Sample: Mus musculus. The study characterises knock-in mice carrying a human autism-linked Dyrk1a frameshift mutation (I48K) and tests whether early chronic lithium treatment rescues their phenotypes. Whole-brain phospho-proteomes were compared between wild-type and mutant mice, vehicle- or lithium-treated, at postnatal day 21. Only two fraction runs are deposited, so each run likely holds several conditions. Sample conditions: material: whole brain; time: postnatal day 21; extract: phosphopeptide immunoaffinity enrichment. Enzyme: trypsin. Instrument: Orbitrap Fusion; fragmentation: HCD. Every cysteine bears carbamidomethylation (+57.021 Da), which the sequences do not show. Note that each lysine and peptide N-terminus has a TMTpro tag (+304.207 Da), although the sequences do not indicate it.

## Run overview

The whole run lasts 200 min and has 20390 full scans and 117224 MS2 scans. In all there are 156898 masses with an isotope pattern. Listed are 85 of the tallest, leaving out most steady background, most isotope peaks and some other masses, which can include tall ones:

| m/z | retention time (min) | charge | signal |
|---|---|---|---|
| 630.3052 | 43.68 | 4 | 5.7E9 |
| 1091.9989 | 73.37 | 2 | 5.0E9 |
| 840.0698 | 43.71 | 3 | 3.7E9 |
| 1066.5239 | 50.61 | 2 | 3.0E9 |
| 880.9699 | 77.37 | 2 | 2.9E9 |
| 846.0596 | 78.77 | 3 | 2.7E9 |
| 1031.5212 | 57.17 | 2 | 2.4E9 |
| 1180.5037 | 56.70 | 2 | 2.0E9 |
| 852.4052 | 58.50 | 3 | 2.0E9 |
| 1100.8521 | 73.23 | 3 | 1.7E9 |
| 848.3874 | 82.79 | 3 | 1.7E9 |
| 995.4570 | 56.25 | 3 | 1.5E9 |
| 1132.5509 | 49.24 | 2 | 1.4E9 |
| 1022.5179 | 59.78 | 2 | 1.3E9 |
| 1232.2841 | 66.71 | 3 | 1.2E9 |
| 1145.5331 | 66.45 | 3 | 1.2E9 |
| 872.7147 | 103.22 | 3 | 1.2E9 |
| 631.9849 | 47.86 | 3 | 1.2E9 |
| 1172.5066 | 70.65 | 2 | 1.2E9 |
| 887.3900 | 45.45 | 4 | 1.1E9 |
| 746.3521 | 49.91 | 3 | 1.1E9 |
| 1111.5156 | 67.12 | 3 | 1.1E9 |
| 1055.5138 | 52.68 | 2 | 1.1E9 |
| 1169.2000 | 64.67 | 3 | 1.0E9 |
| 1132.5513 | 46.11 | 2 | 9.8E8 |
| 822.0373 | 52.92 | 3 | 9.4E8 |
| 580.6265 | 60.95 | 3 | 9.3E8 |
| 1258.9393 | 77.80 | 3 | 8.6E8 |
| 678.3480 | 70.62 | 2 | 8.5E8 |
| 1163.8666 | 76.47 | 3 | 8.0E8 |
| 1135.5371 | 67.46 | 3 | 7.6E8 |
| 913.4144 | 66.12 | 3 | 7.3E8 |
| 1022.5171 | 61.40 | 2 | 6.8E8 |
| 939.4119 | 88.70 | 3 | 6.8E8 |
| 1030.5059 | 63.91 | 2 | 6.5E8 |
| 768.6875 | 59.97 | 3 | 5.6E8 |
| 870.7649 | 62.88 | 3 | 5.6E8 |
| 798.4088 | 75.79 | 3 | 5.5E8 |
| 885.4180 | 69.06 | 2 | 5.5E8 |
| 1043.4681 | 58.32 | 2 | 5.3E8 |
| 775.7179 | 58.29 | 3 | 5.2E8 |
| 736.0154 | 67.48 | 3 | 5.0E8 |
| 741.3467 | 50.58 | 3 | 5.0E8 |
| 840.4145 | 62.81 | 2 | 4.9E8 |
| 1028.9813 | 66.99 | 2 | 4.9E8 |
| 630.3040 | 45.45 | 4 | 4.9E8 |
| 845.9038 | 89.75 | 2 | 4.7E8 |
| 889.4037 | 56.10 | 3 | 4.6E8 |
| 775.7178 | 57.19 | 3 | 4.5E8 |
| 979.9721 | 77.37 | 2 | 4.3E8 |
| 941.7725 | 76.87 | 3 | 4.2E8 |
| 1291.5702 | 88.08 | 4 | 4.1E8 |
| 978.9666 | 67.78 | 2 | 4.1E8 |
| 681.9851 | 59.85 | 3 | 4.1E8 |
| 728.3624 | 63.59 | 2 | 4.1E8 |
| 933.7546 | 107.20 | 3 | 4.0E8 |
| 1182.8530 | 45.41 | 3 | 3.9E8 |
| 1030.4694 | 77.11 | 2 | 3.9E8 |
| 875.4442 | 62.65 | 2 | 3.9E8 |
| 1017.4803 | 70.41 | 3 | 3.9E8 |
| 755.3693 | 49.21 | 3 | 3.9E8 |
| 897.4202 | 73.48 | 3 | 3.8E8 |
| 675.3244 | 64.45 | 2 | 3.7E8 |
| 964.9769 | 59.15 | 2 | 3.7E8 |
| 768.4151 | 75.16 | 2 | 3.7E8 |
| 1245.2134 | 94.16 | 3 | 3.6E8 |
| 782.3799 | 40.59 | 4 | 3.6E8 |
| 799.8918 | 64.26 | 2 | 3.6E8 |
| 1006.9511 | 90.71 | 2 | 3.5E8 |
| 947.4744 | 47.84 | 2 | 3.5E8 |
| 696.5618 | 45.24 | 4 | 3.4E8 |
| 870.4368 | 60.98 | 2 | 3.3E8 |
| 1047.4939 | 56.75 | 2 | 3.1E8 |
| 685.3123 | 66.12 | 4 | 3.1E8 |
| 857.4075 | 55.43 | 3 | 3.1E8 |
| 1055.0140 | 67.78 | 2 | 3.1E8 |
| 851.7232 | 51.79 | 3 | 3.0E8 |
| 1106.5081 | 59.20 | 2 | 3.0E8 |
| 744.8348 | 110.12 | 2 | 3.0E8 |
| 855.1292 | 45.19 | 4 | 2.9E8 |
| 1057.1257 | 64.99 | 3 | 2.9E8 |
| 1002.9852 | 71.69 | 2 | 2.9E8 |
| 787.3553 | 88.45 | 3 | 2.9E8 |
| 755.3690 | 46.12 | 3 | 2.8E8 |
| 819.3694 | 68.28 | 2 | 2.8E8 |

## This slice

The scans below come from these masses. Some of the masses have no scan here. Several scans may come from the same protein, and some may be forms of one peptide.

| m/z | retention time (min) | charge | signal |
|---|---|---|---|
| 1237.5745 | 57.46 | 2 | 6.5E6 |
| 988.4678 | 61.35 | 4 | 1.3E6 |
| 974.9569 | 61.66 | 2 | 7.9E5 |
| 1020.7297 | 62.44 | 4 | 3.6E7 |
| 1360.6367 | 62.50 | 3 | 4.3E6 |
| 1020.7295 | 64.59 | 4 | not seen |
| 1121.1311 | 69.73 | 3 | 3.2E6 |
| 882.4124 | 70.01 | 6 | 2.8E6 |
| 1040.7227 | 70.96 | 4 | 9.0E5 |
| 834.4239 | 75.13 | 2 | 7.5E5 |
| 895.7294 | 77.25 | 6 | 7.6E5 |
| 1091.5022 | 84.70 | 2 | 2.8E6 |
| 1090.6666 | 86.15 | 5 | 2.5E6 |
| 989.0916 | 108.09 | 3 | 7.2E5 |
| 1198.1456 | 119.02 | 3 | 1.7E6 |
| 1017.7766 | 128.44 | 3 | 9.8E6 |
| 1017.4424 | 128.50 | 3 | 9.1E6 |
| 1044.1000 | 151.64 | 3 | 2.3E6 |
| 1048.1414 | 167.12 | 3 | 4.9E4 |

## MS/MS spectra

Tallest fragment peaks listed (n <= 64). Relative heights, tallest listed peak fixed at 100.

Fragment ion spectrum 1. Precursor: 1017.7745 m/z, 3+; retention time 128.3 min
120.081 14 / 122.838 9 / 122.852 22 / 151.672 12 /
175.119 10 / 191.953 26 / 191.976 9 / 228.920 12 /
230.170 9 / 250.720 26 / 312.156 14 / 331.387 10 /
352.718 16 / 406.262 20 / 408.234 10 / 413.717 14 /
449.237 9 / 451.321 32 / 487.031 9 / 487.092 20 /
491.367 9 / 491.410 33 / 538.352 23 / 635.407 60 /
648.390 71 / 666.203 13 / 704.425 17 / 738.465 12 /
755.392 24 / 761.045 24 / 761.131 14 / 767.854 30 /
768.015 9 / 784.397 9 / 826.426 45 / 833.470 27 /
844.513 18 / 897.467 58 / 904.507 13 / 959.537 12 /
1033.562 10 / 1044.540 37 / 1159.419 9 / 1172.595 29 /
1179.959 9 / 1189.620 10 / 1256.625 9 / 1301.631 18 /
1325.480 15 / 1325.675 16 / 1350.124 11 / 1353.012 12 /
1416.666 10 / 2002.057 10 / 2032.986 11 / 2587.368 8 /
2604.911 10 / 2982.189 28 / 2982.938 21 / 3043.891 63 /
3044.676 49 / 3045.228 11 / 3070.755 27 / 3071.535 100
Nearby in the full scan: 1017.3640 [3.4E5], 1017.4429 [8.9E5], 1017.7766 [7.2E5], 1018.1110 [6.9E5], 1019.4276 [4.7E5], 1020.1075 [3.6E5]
Interpreted peaks:
175.119  y1+ +R
538.352  y4+ +HLL
738.465  y6+ +SL
406.262  b1+ +T
648.390  b3+ +LE
844.513  b5+ +PV
959.537  b6+ +D
1189.620  b8+ +TE
Call: TLEPVDTEEDS(ph)DAS(ph)DEDSLHLLR via the M+1 peak (likely, 75%); else TLEPVDT(ph)EEDS(ph)DASDEDSLHLLR via the M+1 peak (unlikely, 5%)
Too few site-determining ions to place the modification firmly.
Protein: Periodic tryptophan protein 2 homolog (Pwp2, Q8BU03), if the peptide is right

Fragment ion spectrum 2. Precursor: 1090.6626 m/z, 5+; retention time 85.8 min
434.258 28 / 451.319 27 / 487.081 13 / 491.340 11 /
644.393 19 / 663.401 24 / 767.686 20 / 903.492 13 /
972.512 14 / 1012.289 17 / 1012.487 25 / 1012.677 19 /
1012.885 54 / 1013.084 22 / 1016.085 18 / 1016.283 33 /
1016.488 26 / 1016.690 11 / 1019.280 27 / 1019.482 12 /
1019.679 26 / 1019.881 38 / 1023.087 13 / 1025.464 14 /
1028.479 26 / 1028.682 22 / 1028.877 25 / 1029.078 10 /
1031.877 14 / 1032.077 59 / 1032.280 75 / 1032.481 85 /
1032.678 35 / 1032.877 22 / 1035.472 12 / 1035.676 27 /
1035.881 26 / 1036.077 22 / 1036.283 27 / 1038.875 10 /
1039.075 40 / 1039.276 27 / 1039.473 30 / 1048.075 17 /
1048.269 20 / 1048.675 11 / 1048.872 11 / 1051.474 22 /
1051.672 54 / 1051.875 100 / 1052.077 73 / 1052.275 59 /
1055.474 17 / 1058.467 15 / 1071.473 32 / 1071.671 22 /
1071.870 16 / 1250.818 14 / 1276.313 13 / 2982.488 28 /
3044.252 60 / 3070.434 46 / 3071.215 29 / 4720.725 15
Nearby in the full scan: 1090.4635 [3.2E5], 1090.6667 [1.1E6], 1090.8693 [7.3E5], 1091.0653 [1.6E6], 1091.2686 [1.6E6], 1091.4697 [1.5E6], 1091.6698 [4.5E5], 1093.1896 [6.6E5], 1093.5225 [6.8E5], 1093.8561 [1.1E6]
Interpreted peaks: no ion series assigned
Call: not identified

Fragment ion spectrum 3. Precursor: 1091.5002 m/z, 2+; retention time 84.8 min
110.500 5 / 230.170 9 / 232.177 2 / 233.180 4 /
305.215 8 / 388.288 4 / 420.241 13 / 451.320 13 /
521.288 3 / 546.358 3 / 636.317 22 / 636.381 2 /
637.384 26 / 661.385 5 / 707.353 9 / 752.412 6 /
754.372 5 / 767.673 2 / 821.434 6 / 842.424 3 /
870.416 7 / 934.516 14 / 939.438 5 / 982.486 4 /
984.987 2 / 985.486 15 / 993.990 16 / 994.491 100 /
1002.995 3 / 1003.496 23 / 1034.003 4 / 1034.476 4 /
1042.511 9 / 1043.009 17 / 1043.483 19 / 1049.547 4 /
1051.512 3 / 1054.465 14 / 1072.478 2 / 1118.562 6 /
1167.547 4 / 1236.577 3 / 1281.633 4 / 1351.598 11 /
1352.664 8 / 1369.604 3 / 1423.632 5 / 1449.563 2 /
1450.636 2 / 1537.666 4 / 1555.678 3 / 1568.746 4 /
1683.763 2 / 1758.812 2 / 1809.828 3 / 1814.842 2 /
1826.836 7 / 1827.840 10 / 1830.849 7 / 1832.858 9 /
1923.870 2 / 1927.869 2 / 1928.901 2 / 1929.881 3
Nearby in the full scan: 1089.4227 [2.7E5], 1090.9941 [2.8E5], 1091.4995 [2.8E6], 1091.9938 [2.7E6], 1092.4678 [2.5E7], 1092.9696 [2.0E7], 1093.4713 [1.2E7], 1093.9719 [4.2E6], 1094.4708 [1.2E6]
Interpreted peaks: no ion series assigned
Call: none found

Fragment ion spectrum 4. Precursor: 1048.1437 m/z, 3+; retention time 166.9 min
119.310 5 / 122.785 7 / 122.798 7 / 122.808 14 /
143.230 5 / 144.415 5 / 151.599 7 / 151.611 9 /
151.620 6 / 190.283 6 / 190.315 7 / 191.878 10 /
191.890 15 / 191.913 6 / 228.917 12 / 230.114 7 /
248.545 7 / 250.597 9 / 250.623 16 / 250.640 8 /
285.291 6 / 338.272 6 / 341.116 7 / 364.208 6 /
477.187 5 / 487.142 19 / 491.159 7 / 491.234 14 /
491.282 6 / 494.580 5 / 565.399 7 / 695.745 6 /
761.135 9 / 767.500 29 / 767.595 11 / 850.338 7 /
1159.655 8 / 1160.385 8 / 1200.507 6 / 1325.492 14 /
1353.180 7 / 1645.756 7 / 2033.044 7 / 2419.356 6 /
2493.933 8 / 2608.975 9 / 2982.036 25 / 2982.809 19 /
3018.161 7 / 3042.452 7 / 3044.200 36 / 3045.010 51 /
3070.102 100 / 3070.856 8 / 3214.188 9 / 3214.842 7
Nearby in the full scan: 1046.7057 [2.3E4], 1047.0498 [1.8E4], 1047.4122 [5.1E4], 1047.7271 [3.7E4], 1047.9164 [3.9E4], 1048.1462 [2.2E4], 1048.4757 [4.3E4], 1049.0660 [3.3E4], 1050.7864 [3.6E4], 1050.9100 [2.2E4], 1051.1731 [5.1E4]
Interpreted peaks: no ion series assigned
Call: unidentified

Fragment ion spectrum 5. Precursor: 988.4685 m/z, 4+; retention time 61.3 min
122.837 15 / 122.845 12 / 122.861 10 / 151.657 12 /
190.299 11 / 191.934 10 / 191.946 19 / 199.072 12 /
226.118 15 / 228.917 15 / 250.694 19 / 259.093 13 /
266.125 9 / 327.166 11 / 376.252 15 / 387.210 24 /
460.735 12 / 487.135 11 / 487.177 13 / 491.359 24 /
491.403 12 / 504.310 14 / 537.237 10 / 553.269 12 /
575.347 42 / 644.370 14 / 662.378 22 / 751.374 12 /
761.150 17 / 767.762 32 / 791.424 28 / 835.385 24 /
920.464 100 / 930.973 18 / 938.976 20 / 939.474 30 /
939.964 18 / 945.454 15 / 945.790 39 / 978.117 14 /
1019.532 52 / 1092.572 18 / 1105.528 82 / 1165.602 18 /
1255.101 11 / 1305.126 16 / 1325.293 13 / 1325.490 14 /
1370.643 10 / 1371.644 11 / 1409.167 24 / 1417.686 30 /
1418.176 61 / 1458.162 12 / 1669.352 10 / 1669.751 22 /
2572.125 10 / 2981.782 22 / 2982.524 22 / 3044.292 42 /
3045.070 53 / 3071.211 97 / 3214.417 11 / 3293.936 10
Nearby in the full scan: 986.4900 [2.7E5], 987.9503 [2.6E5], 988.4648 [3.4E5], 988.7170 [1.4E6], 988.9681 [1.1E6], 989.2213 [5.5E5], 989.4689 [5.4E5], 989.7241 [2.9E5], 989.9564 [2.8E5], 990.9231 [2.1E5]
Interpreted peaks:
226.118  y3++ +FER
751.374  y6+ +ATQ
1105.528  y9+ +PQE
553.269  y9++
1370.643  y11+ +HQ
1669.751  y14+ +PSD
835.385  y14++
978.117  y26+++
376.252  b1+ +A
504.310  b3+ +GA
575.347  b4+ +A
662.378  b5+ +S
791.424  b6+ +E
920.464  b7+ +E
1019.532  b8+ +V
1305.126  y24-H3PO4++
1417.686  y26-H3PO4++
1458.162  y26-NH3++
644.370  b5-H2O+
1092.572  b20-H3PO4++
327.166  int(PQT)
1371.644  y11+ 13C
1418.176  y26-H3PO4++ 13C
Call: AGAASEEVPQTSLSSARPGT(ph)PSDHQPQEATQFER (possible, 40%); else AGAASEEVPQTS(ph)LSSARPGTPSDHQPQEATQFER (unlikely, 15%); else AGAASEEVPQTSLS(ph)SARPGTPSDHQPQEATQFER (unlikely, 10%); else AGAASEEVPQTSLSS(ph)ARPGTPSDHQPQEATQFER (unlikely, 10%)
Too few site-determining ions to place the modification firmly.
Protein: a variant or close relative of GRB10-interacting GYF protein 2 (Gigyf2, Q6Y7W8), if the peptide is right

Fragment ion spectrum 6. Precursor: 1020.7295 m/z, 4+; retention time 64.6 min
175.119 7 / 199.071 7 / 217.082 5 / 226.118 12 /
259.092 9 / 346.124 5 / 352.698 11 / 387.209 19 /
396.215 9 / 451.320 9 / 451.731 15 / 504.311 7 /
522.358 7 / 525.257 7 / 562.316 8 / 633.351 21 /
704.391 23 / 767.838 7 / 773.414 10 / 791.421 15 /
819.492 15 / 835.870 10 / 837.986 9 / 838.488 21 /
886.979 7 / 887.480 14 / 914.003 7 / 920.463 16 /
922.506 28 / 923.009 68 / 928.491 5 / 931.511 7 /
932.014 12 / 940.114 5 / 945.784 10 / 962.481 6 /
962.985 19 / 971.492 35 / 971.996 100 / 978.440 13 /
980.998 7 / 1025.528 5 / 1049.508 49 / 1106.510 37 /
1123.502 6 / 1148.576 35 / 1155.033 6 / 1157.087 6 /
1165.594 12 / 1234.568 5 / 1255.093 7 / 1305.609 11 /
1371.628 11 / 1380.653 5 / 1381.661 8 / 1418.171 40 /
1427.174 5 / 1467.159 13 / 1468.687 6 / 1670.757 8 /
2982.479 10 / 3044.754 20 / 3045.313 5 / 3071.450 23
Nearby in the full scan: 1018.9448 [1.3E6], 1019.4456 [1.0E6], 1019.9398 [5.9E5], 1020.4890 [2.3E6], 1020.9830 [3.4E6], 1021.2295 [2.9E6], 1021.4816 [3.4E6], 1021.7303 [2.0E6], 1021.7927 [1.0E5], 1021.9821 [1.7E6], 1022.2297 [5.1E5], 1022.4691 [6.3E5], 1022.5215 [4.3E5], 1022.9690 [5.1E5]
Interpreted peaks:
175.119  y1+ +R
226.118  y3++ +FE
504.311  b3+ +AGA
633.351  b4+ +E
704.391  b5+ +A
791.421  b6+ +S
920.463  b7+ +E
1049.508  b8+ +E
1148.576  b9+ +V
1155.033  y21-NH3++
773.414  b6-H2O+
1157.087  b21-H3PO4++
346.124  int(SEE)
Call: AGAEASEEVPQTS(ph)LSSARPGTPSDHQPQEATQFER (unlikely, 20%); else AGAEASEEVPQTSLS(ph)SARPGTPSDHQPQEATQFER (unlikely, 20%); else AGAEASEEVPQTSLSS(ph)ARPGTPSDHQPQEATQFER (unlikely, 15%); else AGAEASEEVPQTSLSSARPGT(ph)PSDHQPQEATQFER (unlikely, 15%)
Too few site-determining ions to place the modification firmly.
Protein: GRB10-interacting GYF protein 2 (Gigyf2, Q6Y7W8), if the peptide is right

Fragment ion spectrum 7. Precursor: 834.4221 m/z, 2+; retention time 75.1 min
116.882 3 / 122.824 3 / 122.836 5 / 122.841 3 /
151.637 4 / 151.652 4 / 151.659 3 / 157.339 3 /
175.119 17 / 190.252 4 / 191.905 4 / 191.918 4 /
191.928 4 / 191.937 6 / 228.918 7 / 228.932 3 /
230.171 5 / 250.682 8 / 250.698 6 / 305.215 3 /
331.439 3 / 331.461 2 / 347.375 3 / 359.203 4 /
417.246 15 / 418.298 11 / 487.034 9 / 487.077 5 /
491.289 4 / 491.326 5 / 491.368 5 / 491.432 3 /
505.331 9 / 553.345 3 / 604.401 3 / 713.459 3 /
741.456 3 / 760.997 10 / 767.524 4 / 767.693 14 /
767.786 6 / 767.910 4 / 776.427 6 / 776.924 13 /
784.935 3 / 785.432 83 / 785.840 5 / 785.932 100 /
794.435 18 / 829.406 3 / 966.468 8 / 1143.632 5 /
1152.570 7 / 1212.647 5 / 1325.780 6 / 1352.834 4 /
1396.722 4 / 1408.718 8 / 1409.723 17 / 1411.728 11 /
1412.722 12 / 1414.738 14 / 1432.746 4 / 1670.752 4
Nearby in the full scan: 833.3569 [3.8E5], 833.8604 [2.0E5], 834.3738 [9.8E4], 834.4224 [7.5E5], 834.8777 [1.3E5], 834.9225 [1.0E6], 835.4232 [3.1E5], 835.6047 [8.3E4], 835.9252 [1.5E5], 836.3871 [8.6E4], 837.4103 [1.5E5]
Interpreted peaks:
175.119  y1+ +R
417.246  y3+ +LE
418.298  b1+ +L
505.331  b2+ +S
604.401  b3+ +V
741.456  b4+ +H
829.406  y7-H3PO4+
966.468  y8-H3PO4+
1152.570  y10-H3PO4+
713.459  a4+
785.432  prec-H3PO4++
305.215  cleaved tag
785.932  prec-H3PO4++ 13C
Call: LSVHS(ph)VEDLER (likely, 75%)
Protein: Golgi-associated PDZ and coiled-coil motif-containing protein (Gopc, Q8BH60), if the peptide is right

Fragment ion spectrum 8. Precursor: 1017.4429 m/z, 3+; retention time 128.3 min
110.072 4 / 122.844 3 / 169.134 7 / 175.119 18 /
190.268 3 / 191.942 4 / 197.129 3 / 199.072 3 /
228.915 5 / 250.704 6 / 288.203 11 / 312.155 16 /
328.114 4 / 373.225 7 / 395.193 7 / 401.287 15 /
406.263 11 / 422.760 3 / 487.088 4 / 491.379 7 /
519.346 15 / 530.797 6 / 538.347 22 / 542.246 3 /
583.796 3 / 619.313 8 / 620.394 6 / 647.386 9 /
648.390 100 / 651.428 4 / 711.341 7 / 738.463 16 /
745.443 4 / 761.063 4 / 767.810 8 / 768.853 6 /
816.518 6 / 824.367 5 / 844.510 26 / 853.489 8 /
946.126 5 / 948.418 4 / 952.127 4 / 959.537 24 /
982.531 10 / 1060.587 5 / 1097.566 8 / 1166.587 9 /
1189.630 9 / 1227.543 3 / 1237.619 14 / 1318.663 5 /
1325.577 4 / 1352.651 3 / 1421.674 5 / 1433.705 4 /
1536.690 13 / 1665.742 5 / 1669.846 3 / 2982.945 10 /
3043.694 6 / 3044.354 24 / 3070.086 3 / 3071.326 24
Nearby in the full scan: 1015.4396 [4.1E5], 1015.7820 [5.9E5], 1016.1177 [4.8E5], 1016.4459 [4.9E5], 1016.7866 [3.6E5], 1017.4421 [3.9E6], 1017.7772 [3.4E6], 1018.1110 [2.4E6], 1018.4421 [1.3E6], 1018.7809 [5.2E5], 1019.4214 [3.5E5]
Interpreted peaks:
175.119  y1+ +R
288.203  y2+ +L
401.287  y3+ +L
538.347  y4+ +H
651.428  y5+ +L
738.463  y6+ +S
853.489  y7+ +D
982.531  y8+ +E
1097.566  y9+ +D
406.263  b1+ +T
519.346  b2+ +L
648.390  b3+ +E
745.443  b4+ +P
844.510  b5+ +V
959.537  b6+ +D
1060.587  b7+ +T
1189.630  b8+ +E
1318.663  b9+ +E
1433.705  b10+ +D
1166.587  y10-H3PO4+
583.796  y10-H3PO4++
1237.619  y11-H3PO4+
619.313  y11-H3PO4++
1352.651  y12-H3PO4+
620.394  a3+
816.518  a5+
169.134  int(PV-CO)
197.129  int(PV)
312.155  int(PVD)
542.246  int(PVDTE)
110.072  imm(H)
Call: TLEPVDTEEDS(ph)DAS(ph)DEDSLHLLR (confident, 99%)
Protein: Periodic tryptophan protein 2 homolog (Pwp2, Q8BU03)

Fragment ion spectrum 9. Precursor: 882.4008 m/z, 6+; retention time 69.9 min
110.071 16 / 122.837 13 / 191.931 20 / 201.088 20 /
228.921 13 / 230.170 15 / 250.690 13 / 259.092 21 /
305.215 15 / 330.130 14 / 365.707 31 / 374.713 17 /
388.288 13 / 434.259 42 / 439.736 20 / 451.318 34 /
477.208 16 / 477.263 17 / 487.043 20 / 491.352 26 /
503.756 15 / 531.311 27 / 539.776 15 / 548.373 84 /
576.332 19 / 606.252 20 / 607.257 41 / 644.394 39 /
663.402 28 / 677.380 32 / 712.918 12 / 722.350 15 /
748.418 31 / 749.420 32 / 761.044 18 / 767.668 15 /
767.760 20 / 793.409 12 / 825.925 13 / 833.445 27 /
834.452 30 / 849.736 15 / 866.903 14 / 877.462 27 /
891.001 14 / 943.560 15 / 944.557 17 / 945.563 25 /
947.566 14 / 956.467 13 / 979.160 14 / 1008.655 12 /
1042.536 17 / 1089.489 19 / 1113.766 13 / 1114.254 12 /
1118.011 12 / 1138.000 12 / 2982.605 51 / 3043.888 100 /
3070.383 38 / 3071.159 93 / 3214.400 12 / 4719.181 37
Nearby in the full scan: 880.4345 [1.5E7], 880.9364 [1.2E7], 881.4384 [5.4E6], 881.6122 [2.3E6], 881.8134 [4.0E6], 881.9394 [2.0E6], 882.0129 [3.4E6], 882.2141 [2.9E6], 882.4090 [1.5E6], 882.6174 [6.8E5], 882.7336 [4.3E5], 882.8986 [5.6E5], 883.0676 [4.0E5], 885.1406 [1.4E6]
Interpreted peaks:
451.318  y1+ +K
663.402  y3+ +PD
712.918  y7++
834.452  y9++ +NE
434.259  b1+ +E
531.311  b2+ +P
644.394  b3+ +I
110.071  imm(H)
305.215  cleaved tag
Call: EPIPEEQEM(ox)DFRPVEEGEERS(ph)DS(ph)DSSHNEEAKEPDK (unlikely, 10%); else EPIPEEQEM(ox)DFRPVEEGEERSDS(ph)DS(ph)SHNEEAKEPDK (unlikely, 10%); else EPIPEEQEM(ox)DFRPVEEGEERS(ph)DSDS(ph)SHNEEAKEPDK (unlikely, 10%); else EPIPEEQEM(ox)DFRPVEEGEERSDS(ph)DSS(ph)HNEEAKEPDK (unlikely, 10%)
Too few site-determining ions to place the modification firmly.
Protein: GRB10-interacting GYF protein 2 (Gigyf2, Q6Y7W8), if the peptide is right

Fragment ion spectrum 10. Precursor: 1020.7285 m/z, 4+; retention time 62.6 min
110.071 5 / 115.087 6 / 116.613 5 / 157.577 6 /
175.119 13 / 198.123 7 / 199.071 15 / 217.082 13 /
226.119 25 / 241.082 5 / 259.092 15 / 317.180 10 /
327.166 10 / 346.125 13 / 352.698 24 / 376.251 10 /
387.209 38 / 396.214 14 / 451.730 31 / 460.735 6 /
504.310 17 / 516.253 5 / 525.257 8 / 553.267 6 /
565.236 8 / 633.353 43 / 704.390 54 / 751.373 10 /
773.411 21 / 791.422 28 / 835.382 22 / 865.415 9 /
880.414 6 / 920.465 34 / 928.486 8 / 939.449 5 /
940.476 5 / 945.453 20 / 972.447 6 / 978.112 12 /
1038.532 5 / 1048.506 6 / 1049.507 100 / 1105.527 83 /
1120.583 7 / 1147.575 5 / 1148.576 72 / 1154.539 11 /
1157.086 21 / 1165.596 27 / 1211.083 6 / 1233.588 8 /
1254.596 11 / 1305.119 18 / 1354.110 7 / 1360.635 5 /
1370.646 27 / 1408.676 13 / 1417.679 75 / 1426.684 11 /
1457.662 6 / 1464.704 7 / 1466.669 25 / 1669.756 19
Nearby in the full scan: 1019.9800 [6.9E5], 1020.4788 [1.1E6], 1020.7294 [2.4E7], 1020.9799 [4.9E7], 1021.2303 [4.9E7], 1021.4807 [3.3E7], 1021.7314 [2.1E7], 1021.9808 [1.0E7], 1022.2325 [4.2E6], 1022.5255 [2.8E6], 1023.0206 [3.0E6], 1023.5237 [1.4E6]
Interpreted peaks:
175.119  y1+ +R
226.119  y3++ +FE
751.373  y6+ +ATQ
880.414  y7+ +E
1105.527  y9+ +PQ
553.267  y9++
1233.588  y10+ +Q
1370.646  y11+ +H
1669.756  y14+ +PSD
835.382  y14++
1354.110  y24++
1466.669  y26++ +PQ
978.112  y26+++
376.251  b1+ +A
504.310  b3+ +GA
633.353  b4+ +E
704.390  b5+ +A
791.422  b6+ +S
920.465  b7+ +E
1049.507  b8+ +E
1148.576  b9+ +V
1038.532  b18++
1254.596  b22++
1154.539  y21-H3PO4++
1211.083  y22-H3PO4++
1305.119  y24-H3PO4++
1417.679  y26-H3PO4++
1457.662  y26-H2O++
773.411  b6-H2O+
1157.086  b21-H3PO4++
1120.583  a9+
1360.635  prec+++
199.071  int(SE-H2O)
217.082  int(SE)
241.082  int(EE-H2O)
259.092  int(EE)
327.166  int(PQT)
346.125  int(SEE)
565.236  int(PSDHQ)
110.071  imm(H)
Call: AGAEASEEVPQTSLSSARPGT(ph)PSDHQPQEATQFER (probable, 85%); else AGAEASEEVPQTSLS(ph)SARPGTPSDHQPQEATQFER (unlikely, 5%); else AGAEASEEVPQTSLSS(ph)ARPGTPSDHQPQEATQFER (unlikely, 5%)
Too few site-determining ions to place the modification firmly.
Protein: GRB10-interacting GYF protein 2 (Gigyf2, Q6Y7W8)

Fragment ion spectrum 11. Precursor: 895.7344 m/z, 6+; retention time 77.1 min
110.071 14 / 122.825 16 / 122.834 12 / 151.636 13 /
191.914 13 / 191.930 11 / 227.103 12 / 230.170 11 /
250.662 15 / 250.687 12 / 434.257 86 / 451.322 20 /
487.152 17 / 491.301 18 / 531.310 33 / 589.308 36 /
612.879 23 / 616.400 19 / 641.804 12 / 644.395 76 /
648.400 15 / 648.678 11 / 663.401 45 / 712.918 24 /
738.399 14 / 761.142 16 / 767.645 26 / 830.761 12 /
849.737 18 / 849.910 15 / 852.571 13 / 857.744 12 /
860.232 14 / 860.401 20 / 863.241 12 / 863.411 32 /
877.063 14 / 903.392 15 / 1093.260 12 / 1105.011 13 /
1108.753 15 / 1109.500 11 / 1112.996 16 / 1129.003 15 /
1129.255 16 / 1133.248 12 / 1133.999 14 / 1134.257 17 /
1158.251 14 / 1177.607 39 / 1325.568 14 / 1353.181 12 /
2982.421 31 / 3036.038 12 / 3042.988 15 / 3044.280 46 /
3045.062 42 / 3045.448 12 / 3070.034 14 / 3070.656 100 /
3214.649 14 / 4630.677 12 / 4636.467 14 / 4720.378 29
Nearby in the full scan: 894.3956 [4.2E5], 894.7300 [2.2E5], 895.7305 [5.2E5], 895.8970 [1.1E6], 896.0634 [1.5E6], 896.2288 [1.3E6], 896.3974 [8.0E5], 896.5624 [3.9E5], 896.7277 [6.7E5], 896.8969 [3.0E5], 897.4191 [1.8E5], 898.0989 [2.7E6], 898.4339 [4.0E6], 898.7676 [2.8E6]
Interpreted peaks:
451.322  y1+ +K
663.401  y3+ +PD
612.879  y5++ +KE
648.400  y6++ +A
712.918  y7++ +E
434.257  b1+ +E
531.310  b2+ +P
644.395  b3+ +I
616.400  a3+
110.071  imm(H)
Call: EPIPEEQEM(ox)DFRPVEEGEERS(ph)DS(ph)DS(ph)SHNEEAKEPDK (unlikely, 10%); else EPIPEEQEM(ox)DFRPVEEGEERSDS(ph)DS(ph)S(ph)HNEEAKEPDK (unlikely, 10%); else EPIPEEQEM(ox)DFRPVEEGEERS(ph)DS(ph)DSS(ph)HNEEAKEPDK (unlikely, 10%); else EPIPEEQEM(ox)DFRPVEEGEERS(ph)DSDS(ph)S(ph)HNEEAKEPDK (unlikely, 10%)
Too few site-determining ions to place the modification firmly.
Protein: GRB10-interacting GYF protein 2 (Gigyf2, Q6Y7W8), if the peptide is right

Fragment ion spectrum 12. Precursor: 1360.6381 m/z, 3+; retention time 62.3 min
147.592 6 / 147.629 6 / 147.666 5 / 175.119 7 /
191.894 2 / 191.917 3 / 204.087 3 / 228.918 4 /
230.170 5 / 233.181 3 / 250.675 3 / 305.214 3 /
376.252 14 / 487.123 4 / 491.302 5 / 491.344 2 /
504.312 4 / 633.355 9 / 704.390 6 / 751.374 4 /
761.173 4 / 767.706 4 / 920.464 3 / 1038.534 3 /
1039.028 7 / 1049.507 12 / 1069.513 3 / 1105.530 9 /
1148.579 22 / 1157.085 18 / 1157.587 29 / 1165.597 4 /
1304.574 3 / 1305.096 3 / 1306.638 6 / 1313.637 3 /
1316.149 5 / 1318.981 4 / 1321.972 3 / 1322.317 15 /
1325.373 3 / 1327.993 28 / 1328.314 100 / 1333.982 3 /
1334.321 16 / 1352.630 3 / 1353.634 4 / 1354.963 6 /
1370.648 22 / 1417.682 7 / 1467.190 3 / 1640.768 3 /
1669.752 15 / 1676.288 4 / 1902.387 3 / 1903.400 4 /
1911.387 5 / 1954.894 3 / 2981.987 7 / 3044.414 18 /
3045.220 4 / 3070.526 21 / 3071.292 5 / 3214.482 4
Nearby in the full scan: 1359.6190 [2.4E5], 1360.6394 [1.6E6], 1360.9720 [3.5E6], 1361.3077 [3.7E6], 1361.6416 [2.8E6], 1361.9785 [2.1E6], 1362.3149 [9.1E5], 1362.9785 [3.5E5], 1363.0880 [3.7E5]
The same neutral mass as scan 10, at another charge and at about the same time. Shared peaks include that scan's b8+, b9+, b18++, y1+, y6+, y9+, y11+ and y14+.
Interpreted peaks:
175.119  y1+ +R
751.374  y6+
1105.530  y9+ +PQE
1370.648  y11+ +HQ
1669.752  y14+ +PSD
376.252  b1+ +A
504.312  b3+ +GA
633.355  b4+ +E
704.390  b5+ +A
920.464  b7+ +SE
1049.507  b8+ +E
1148.579  b9+ +V
1038.534  b18++
1352.630  y11-H2O+
1417.682  y26-H3PO4++
1157.085  b21-H3PO4++
1306.638  b24-H3PO4++
1354.963  prec-NH3+++
305.214  cleaved tag
1039.028  b18++ 13C
1157.587  b21-H3PO4++ 13C
1353.634  y11-H2O+ 13C
Call: AGAEASEEVPQTSLSSARPGT(ph)PSDHQPQEATQFER (likely, 80%)
Protein: GRB10-interacting GYF protein 2 (Gigyf2, Q6Y7W8), if the peptide is right

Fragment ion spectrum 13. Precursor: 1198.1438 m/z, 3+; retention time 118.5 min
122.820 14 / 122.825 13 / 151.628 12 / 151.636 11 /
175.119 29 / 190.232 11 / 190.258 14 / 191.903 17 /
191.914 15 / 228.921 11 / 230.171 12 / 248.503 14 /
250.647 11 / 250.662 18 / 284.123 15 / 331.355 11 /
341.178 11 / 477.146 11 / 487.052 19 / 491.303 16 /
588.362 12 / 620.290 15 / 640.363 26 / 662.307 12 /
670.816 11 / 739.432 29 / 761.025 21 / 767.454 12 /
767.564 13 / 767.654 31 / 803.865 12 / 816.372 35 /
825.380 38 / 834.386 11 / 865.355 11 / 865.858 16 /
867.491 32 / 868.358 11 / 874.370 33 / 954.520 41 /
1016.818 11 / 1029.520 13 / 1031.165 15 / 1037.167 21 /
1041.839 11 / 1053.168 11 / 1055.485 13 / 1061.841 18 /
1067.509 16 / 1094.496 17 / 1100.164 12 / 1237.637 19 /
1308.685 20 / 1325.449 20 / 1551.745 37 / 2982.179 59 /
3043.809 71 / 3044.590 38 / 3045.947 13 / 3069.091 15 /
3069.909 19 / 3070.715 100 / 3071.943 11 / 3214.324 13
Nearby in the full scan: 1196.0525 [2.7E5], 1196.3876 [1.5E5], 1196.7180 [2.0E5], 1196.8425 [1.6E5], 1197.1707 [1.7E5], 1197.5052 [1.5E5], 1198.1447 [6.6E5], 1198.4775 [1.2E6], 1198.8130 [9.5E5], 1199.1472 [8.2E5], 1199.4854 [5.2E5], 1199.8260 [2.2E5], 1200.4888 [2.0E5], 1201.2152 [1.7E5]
Interpreted peaks:
175.119  y1+ +R
588.362  y5+
640.363  b3+ +STF
739.432  b4+ +V
867.491  b5+ +Q
954.520  b6+ +S
1237.637  b9+ +PAD
1308.685  b10+ +A
1551.745  b12-H3PO4+
Call: STFVQSPADACT(ph)PPDTS(ph)S(ph)AS(ph)EDEGSLRR (unlikely, 20%); else STFVQSPADACT(ph)PPDT(ph)S(ph)SAS(ph)EDEGSLRR (unlikely, 15%); else STFVQSPADACT(ph)PPDT(ph)SS(ph)AS(ph)EDEGSLRR (unlikely, 10%); else STFVQSPADACT(ph)PPDT(ph)S(ph)S(ph)ASEDEGSLRR (unlikely, 10%)
Too few site-determining ions to place the modification firmly.
Protein: Disco-interacting protein 2 homolog B (Dip2b, Q3UH60), if the peptide is right

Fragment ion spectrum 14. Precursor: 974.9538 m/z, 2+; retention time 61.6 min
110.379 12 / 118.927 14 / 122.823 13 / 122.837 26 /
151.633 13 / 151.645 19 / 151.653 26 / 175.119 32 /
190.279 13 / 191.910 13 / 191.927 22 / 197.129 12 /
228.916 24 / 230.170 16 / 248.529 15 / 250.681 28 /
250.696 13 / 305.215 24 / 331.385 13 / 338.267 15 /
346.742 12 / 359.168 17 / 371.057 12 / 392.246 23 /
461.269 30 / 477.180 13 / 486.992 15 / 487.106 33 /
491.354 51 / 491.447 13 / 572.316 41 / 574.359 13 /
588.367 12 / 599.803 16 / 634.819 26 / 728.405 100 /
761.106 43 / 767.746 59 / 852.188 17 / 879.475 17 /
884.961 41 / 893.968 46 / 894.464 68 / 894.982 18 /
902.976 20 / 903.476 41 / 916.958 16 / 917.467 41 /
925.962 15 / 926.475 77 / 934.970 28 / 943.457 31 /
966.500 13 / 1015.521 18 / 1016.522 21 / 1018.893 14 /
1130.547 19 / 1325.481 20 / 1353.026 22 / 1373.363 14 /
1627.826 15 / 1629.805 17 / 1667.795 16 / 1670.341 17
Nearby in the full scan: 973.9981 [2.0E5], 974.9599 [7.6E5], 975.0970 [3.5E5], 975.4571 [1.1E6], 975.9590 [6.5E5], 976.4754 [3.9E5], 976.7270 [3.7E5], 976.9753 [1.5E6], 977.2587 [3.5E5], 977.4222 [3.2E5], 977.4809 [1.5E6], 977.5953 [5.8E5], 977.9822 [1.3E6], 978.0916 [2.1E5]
Interpreted peaks:
175.119  y1+ +R
572.316  y5+
728.405  y7+ +GV
1015.521  y10+ +TAD
1130.547  y11+ +D
392.246  b1+ +S
359.168  y3-NH3+
461.269  b2-H3PO4+
574.359  b3-H3PO4+
925.962  prec-H3PO4++
305.215  cleaved tag
1016.522  y10+ 13C
Call: SS(ph)LM(ox)DTADGVPVNSR (confident, 98%)
Protein: Disco-interacting protein 2 homolog B (Dip2b, Q3UH60)

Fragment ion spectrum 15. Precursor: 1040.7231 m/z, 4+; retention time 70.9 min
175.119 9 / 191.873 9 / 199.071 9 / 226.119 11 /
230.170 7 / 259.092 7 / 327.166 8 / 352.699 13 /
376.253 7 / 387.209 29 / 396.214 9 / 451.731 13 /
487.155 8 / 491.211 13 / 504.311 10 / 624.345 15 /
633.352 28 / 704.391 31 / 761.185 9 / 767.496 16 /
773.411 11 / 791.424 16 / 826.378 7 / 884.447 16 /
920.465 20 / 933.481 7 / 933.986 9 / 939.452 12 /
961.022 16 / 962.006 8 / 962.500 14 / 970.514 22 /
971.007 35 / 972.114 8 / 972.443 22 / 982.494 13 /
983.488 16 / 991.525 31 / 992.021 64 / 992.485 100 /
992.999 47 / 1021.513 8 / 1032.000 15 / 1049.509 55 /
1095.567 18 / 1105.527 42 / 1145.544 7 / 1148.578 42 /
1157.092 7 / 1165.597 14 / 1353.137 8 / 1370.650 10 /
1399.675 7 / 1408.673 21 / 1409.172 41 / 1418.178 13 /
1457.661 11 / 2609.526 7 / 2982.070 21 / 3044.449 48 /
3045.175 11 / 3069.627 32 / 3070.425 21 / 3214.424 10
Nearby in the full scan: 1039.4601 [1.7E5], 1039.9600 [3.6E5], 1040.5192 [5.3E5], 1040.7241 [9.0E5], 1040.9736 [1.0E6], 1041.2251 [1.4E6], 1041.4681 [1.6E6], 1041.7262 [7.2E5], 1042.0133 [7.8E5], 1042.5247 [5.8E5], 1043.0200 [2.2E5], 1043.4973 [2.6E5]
Interpreted peaks:
175.119  y1+ +R
226.119  y3++ +FE
1105.527  y9+
1370.650  y11+ +HQ
376.253  b1+ +A
504.311  b3+ +GA
633.352  b4+ +E
704.391  b5+ +A
791.424  b6+ +S
920.465  b7+ +E
1049.509  b8+ +E
1148.578  b9+ +V
826.378  y14-H3PO4++
1457.661  y26-H3PO4++
773.411  b6-H2O+
1157.092  b21-H3PO4++
1021.513  a8+
327.166  int(PQT)
Call: AGAEASEEVPQTS(ph)LSSARPGTPS(ph)DHQPQEATQFER (unlikely, 20%); else AGAEASEEVPQTSLS(ph)SARPGTPS(ph)DHQPQEATQFER (unlikely, 20%); else AGAEASEEVPQTSLSS(ph)ARPGTPS(ph)DHQPQEATQFER (unlikely, 15%); else AGAEASEEVPQTSLSSARPGT(ph)PS(ph)DHQPQEATQFER (unlikely, 15%)
Too few site-determining ions to place the modification firmly.
Protein: GRB10-interacting GYF protein 2 (Gigyf2, Q6Y7W8), if the peptide is right

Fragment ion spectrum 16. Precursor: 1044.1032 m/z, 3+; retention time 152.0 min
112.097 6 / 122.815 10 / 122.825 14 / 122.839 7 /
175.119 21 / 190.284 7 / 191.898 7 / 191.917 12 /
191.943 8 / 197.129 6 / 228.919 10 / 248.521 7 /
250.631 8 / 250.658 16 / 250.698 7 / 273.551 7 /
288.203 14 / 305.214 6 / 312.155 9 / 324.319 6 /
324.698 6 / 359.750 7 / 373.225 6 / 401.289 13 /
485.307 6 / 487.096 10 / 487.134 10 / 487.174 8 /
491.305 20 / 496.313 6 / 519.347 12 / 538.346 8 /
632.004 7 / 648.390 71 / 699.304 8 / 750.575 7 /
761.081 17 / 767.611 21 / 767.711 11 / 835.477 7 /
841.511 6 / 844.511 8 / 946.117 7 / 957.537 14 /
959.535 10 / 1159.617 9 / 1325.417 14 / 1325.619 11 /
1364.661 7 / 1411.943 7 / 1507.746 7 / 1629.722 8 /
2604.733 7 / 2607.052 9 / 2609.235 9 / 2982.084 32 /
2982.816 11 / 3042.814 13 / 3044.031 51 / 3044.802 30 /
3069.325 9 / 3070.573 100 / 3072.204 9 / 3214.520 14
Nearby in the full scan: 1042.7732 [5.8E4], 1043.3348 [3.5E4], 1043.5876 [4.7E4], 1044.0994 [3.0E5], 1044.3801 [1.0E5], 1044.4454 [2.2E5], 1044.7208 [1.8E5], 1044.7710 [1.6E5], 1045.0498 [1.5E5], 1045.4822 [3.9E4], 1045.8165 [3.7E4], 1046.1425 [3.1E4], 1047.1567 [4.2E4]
Interpreted peaks:
175.119  y1+ +R
288.203  y2+ +L
401.289  y3+ +L
538.346  y4+ +H
519.347  b2+ +TL
648.390  b3+ +E
844.511  b5+ +PV
959.535  b6+ +D
835.477  y7-H3PO4+
305.214  cleaved tag
Call: TLEPVDTEEDS(ph)DAS(ph)DEDS(ph)LHLLR (unlikely, 35%); else TLEPVDT(ph)EEDSDAS(ph)DEDS(ph)LHLLR (unlikely, 25%); else TLEPVDT(ph)EEDS(ph)DASDEDS(ph)LHLLR (unlikely, 20%)
Too few site-determining ions to place the modification firmly.
Protein: Periodic tryptophan protein 2 homolog (Pwp2, Q8BU03)

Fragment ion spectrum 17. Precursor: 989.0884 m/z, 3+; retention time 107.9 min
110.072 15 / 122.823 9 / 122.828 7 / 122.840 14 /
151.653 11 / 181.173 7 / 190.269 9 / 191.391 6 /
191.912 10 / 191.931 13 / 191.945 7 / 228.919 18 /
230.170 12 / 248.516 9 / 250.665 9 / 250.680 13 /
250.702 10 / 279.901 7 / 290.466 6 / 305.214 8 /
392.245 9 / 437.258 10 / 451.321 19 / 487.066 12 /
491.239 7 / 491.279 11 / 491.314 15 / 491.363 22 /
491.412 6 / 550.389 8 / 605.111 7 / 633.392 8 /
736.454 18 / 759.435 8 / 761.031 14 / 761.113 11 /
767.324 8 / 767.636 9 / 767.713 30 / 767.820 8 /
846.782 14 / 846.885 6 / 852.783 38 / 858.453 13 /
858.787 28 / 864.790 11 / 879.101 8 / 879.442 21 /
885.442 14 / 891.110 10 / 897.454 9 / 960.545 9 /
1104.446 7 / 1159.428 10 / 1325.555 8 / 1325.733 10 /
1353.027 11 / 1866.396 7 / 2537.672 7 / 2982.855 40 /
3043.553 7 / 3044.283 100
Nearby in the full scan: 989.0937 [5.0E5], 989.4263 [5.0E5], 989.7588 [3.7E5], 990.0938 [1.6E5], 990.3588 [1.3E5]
Interpreted peaks:
451.321  y1+ +K
550.389  y2+ +V
736.454  y4+ +GE
437.258  y5++ +H
960.545  y6+ +S
392.245  b1+ +S
633.392  b3+ +IQ
759.435  b5-H3PO4+
110.072  imm(H)
305.214  cleaved tag
Call: SIQGS(ph)S(ph)TS(ph)S(ph)SASSTLSHGEVK (unlikely, 10%); else SIQGS(ph)S(ph)TS(ph)SS(ph)ASSTLSHGEVK (unlikely, 5%); else SIQGS(ph)S(ph)TS(ph)SSAS(ph)STLSHGEVK (unlikely, 5%); else SIQGS(ph)S(ph)T(ph)S(ph)SSASSTLSHGEVK (unlikely, 5%)
Too few site-determining ions to place the modification firmly.
Protein: Disco-interacting protein 2 homolog B (Dip2b, Q3UH60), if the peptide is right

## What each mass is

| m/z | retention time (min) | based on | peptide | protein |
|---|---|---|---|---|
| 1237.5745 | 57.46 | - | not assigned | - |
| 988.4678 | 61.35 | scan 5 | AGAASEEVPQTSLSSARPGT(ph)PSDHQPQEATQFER (only a guess) | a variant or close relative of Gigyf2, if the peptide is right |
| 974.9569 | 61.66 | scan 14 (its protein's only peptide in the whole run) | SS(ph)LM(ox)DTADGVPVNSR | Dip2b (rests on one peptide) |
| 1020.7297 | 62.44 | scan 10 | AGAEASEEVPQTSLSSARPGT(ph)PSDHQPQEATQFER (site uncertain) | Gigyf2 |
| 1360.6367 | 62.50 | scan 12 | AGAEASEEVPQTSLSSARPGT(ph)PSDHQPQEATQFER (uncertain) | Gigyf2, if the peptide is right |
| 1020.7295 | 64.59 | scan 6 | AGAEASEEVPQTS(ph)LSSARPGTPSDHQPQEATQFER (only a guess) | Gigyf2, if the peptide is right |
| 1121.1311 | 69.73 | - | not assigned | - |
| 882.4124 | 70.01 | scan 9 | EPIPEEQEM(ox)DFRPVEEGEERS(ph)DS(ph)DSSHNEEAKEPDK (only a guess) | Gigyf2, if the peptide is right |
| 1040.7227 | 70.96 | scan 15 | AGAEASEEVPQTS(ph)LSSARPGTPS(ph)DHQPQEATQFER (only a guess) | Gigyf2, if the peptide is right |
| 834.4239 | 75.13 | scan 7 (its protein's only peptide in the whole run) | LSVHS(ph)VEDLER (uncertain) | Gopc, if the peptide is right (rests on one peptide) |
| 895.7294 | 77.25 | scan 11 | EPIPEEQEM(ox)DFRPVEEGEERS(ph)DS(ph)DS(ph)SHNEEAKEPDK (only a guess) | Gigyf2, if the peptide is right |
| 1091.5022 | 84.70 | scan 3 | not assigned | - |
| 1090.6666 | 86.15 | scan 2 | not assigned | - |
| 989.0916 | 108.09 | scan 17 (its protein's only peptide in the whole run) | SIQGS(ph)S(ph)TS(ph)S(ph)SASSTLSHGEVK (only a guess) | Dip2b, if the peptide is right (rests on one peptide) |
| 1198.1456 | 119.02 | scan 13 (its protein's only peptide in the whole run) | STFVQSPADACT(ph)PPDTS(ph)S(ph)AS(ph)EDEGSLRR (only a guess) | Dip2b, if the peptide is right (rests on one peptide) |
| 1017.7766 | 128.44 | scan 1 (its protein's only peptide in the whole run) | TLEPVDTEEDS(ph)DAS(ph)DEDSLHLLR via the M+1 peak (uncertain) | Pwp2, if the peptide is right (rests on one peptide) |
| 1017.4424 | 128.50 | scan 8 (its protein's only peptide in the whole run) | TLEPVDTEEDS(ph)DAS(ph)DEDSLHLLR | Pwp2 (rests on one peptide) |
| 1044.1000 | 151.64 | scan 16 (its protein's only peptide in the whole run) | TLEPVDTEEDS(ph)DAS(ph)DEDS(ph)LHLLR (site uncertain) | Pwp2 (rests on one peptide) |
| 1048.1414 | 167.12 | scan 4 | not assigned | - |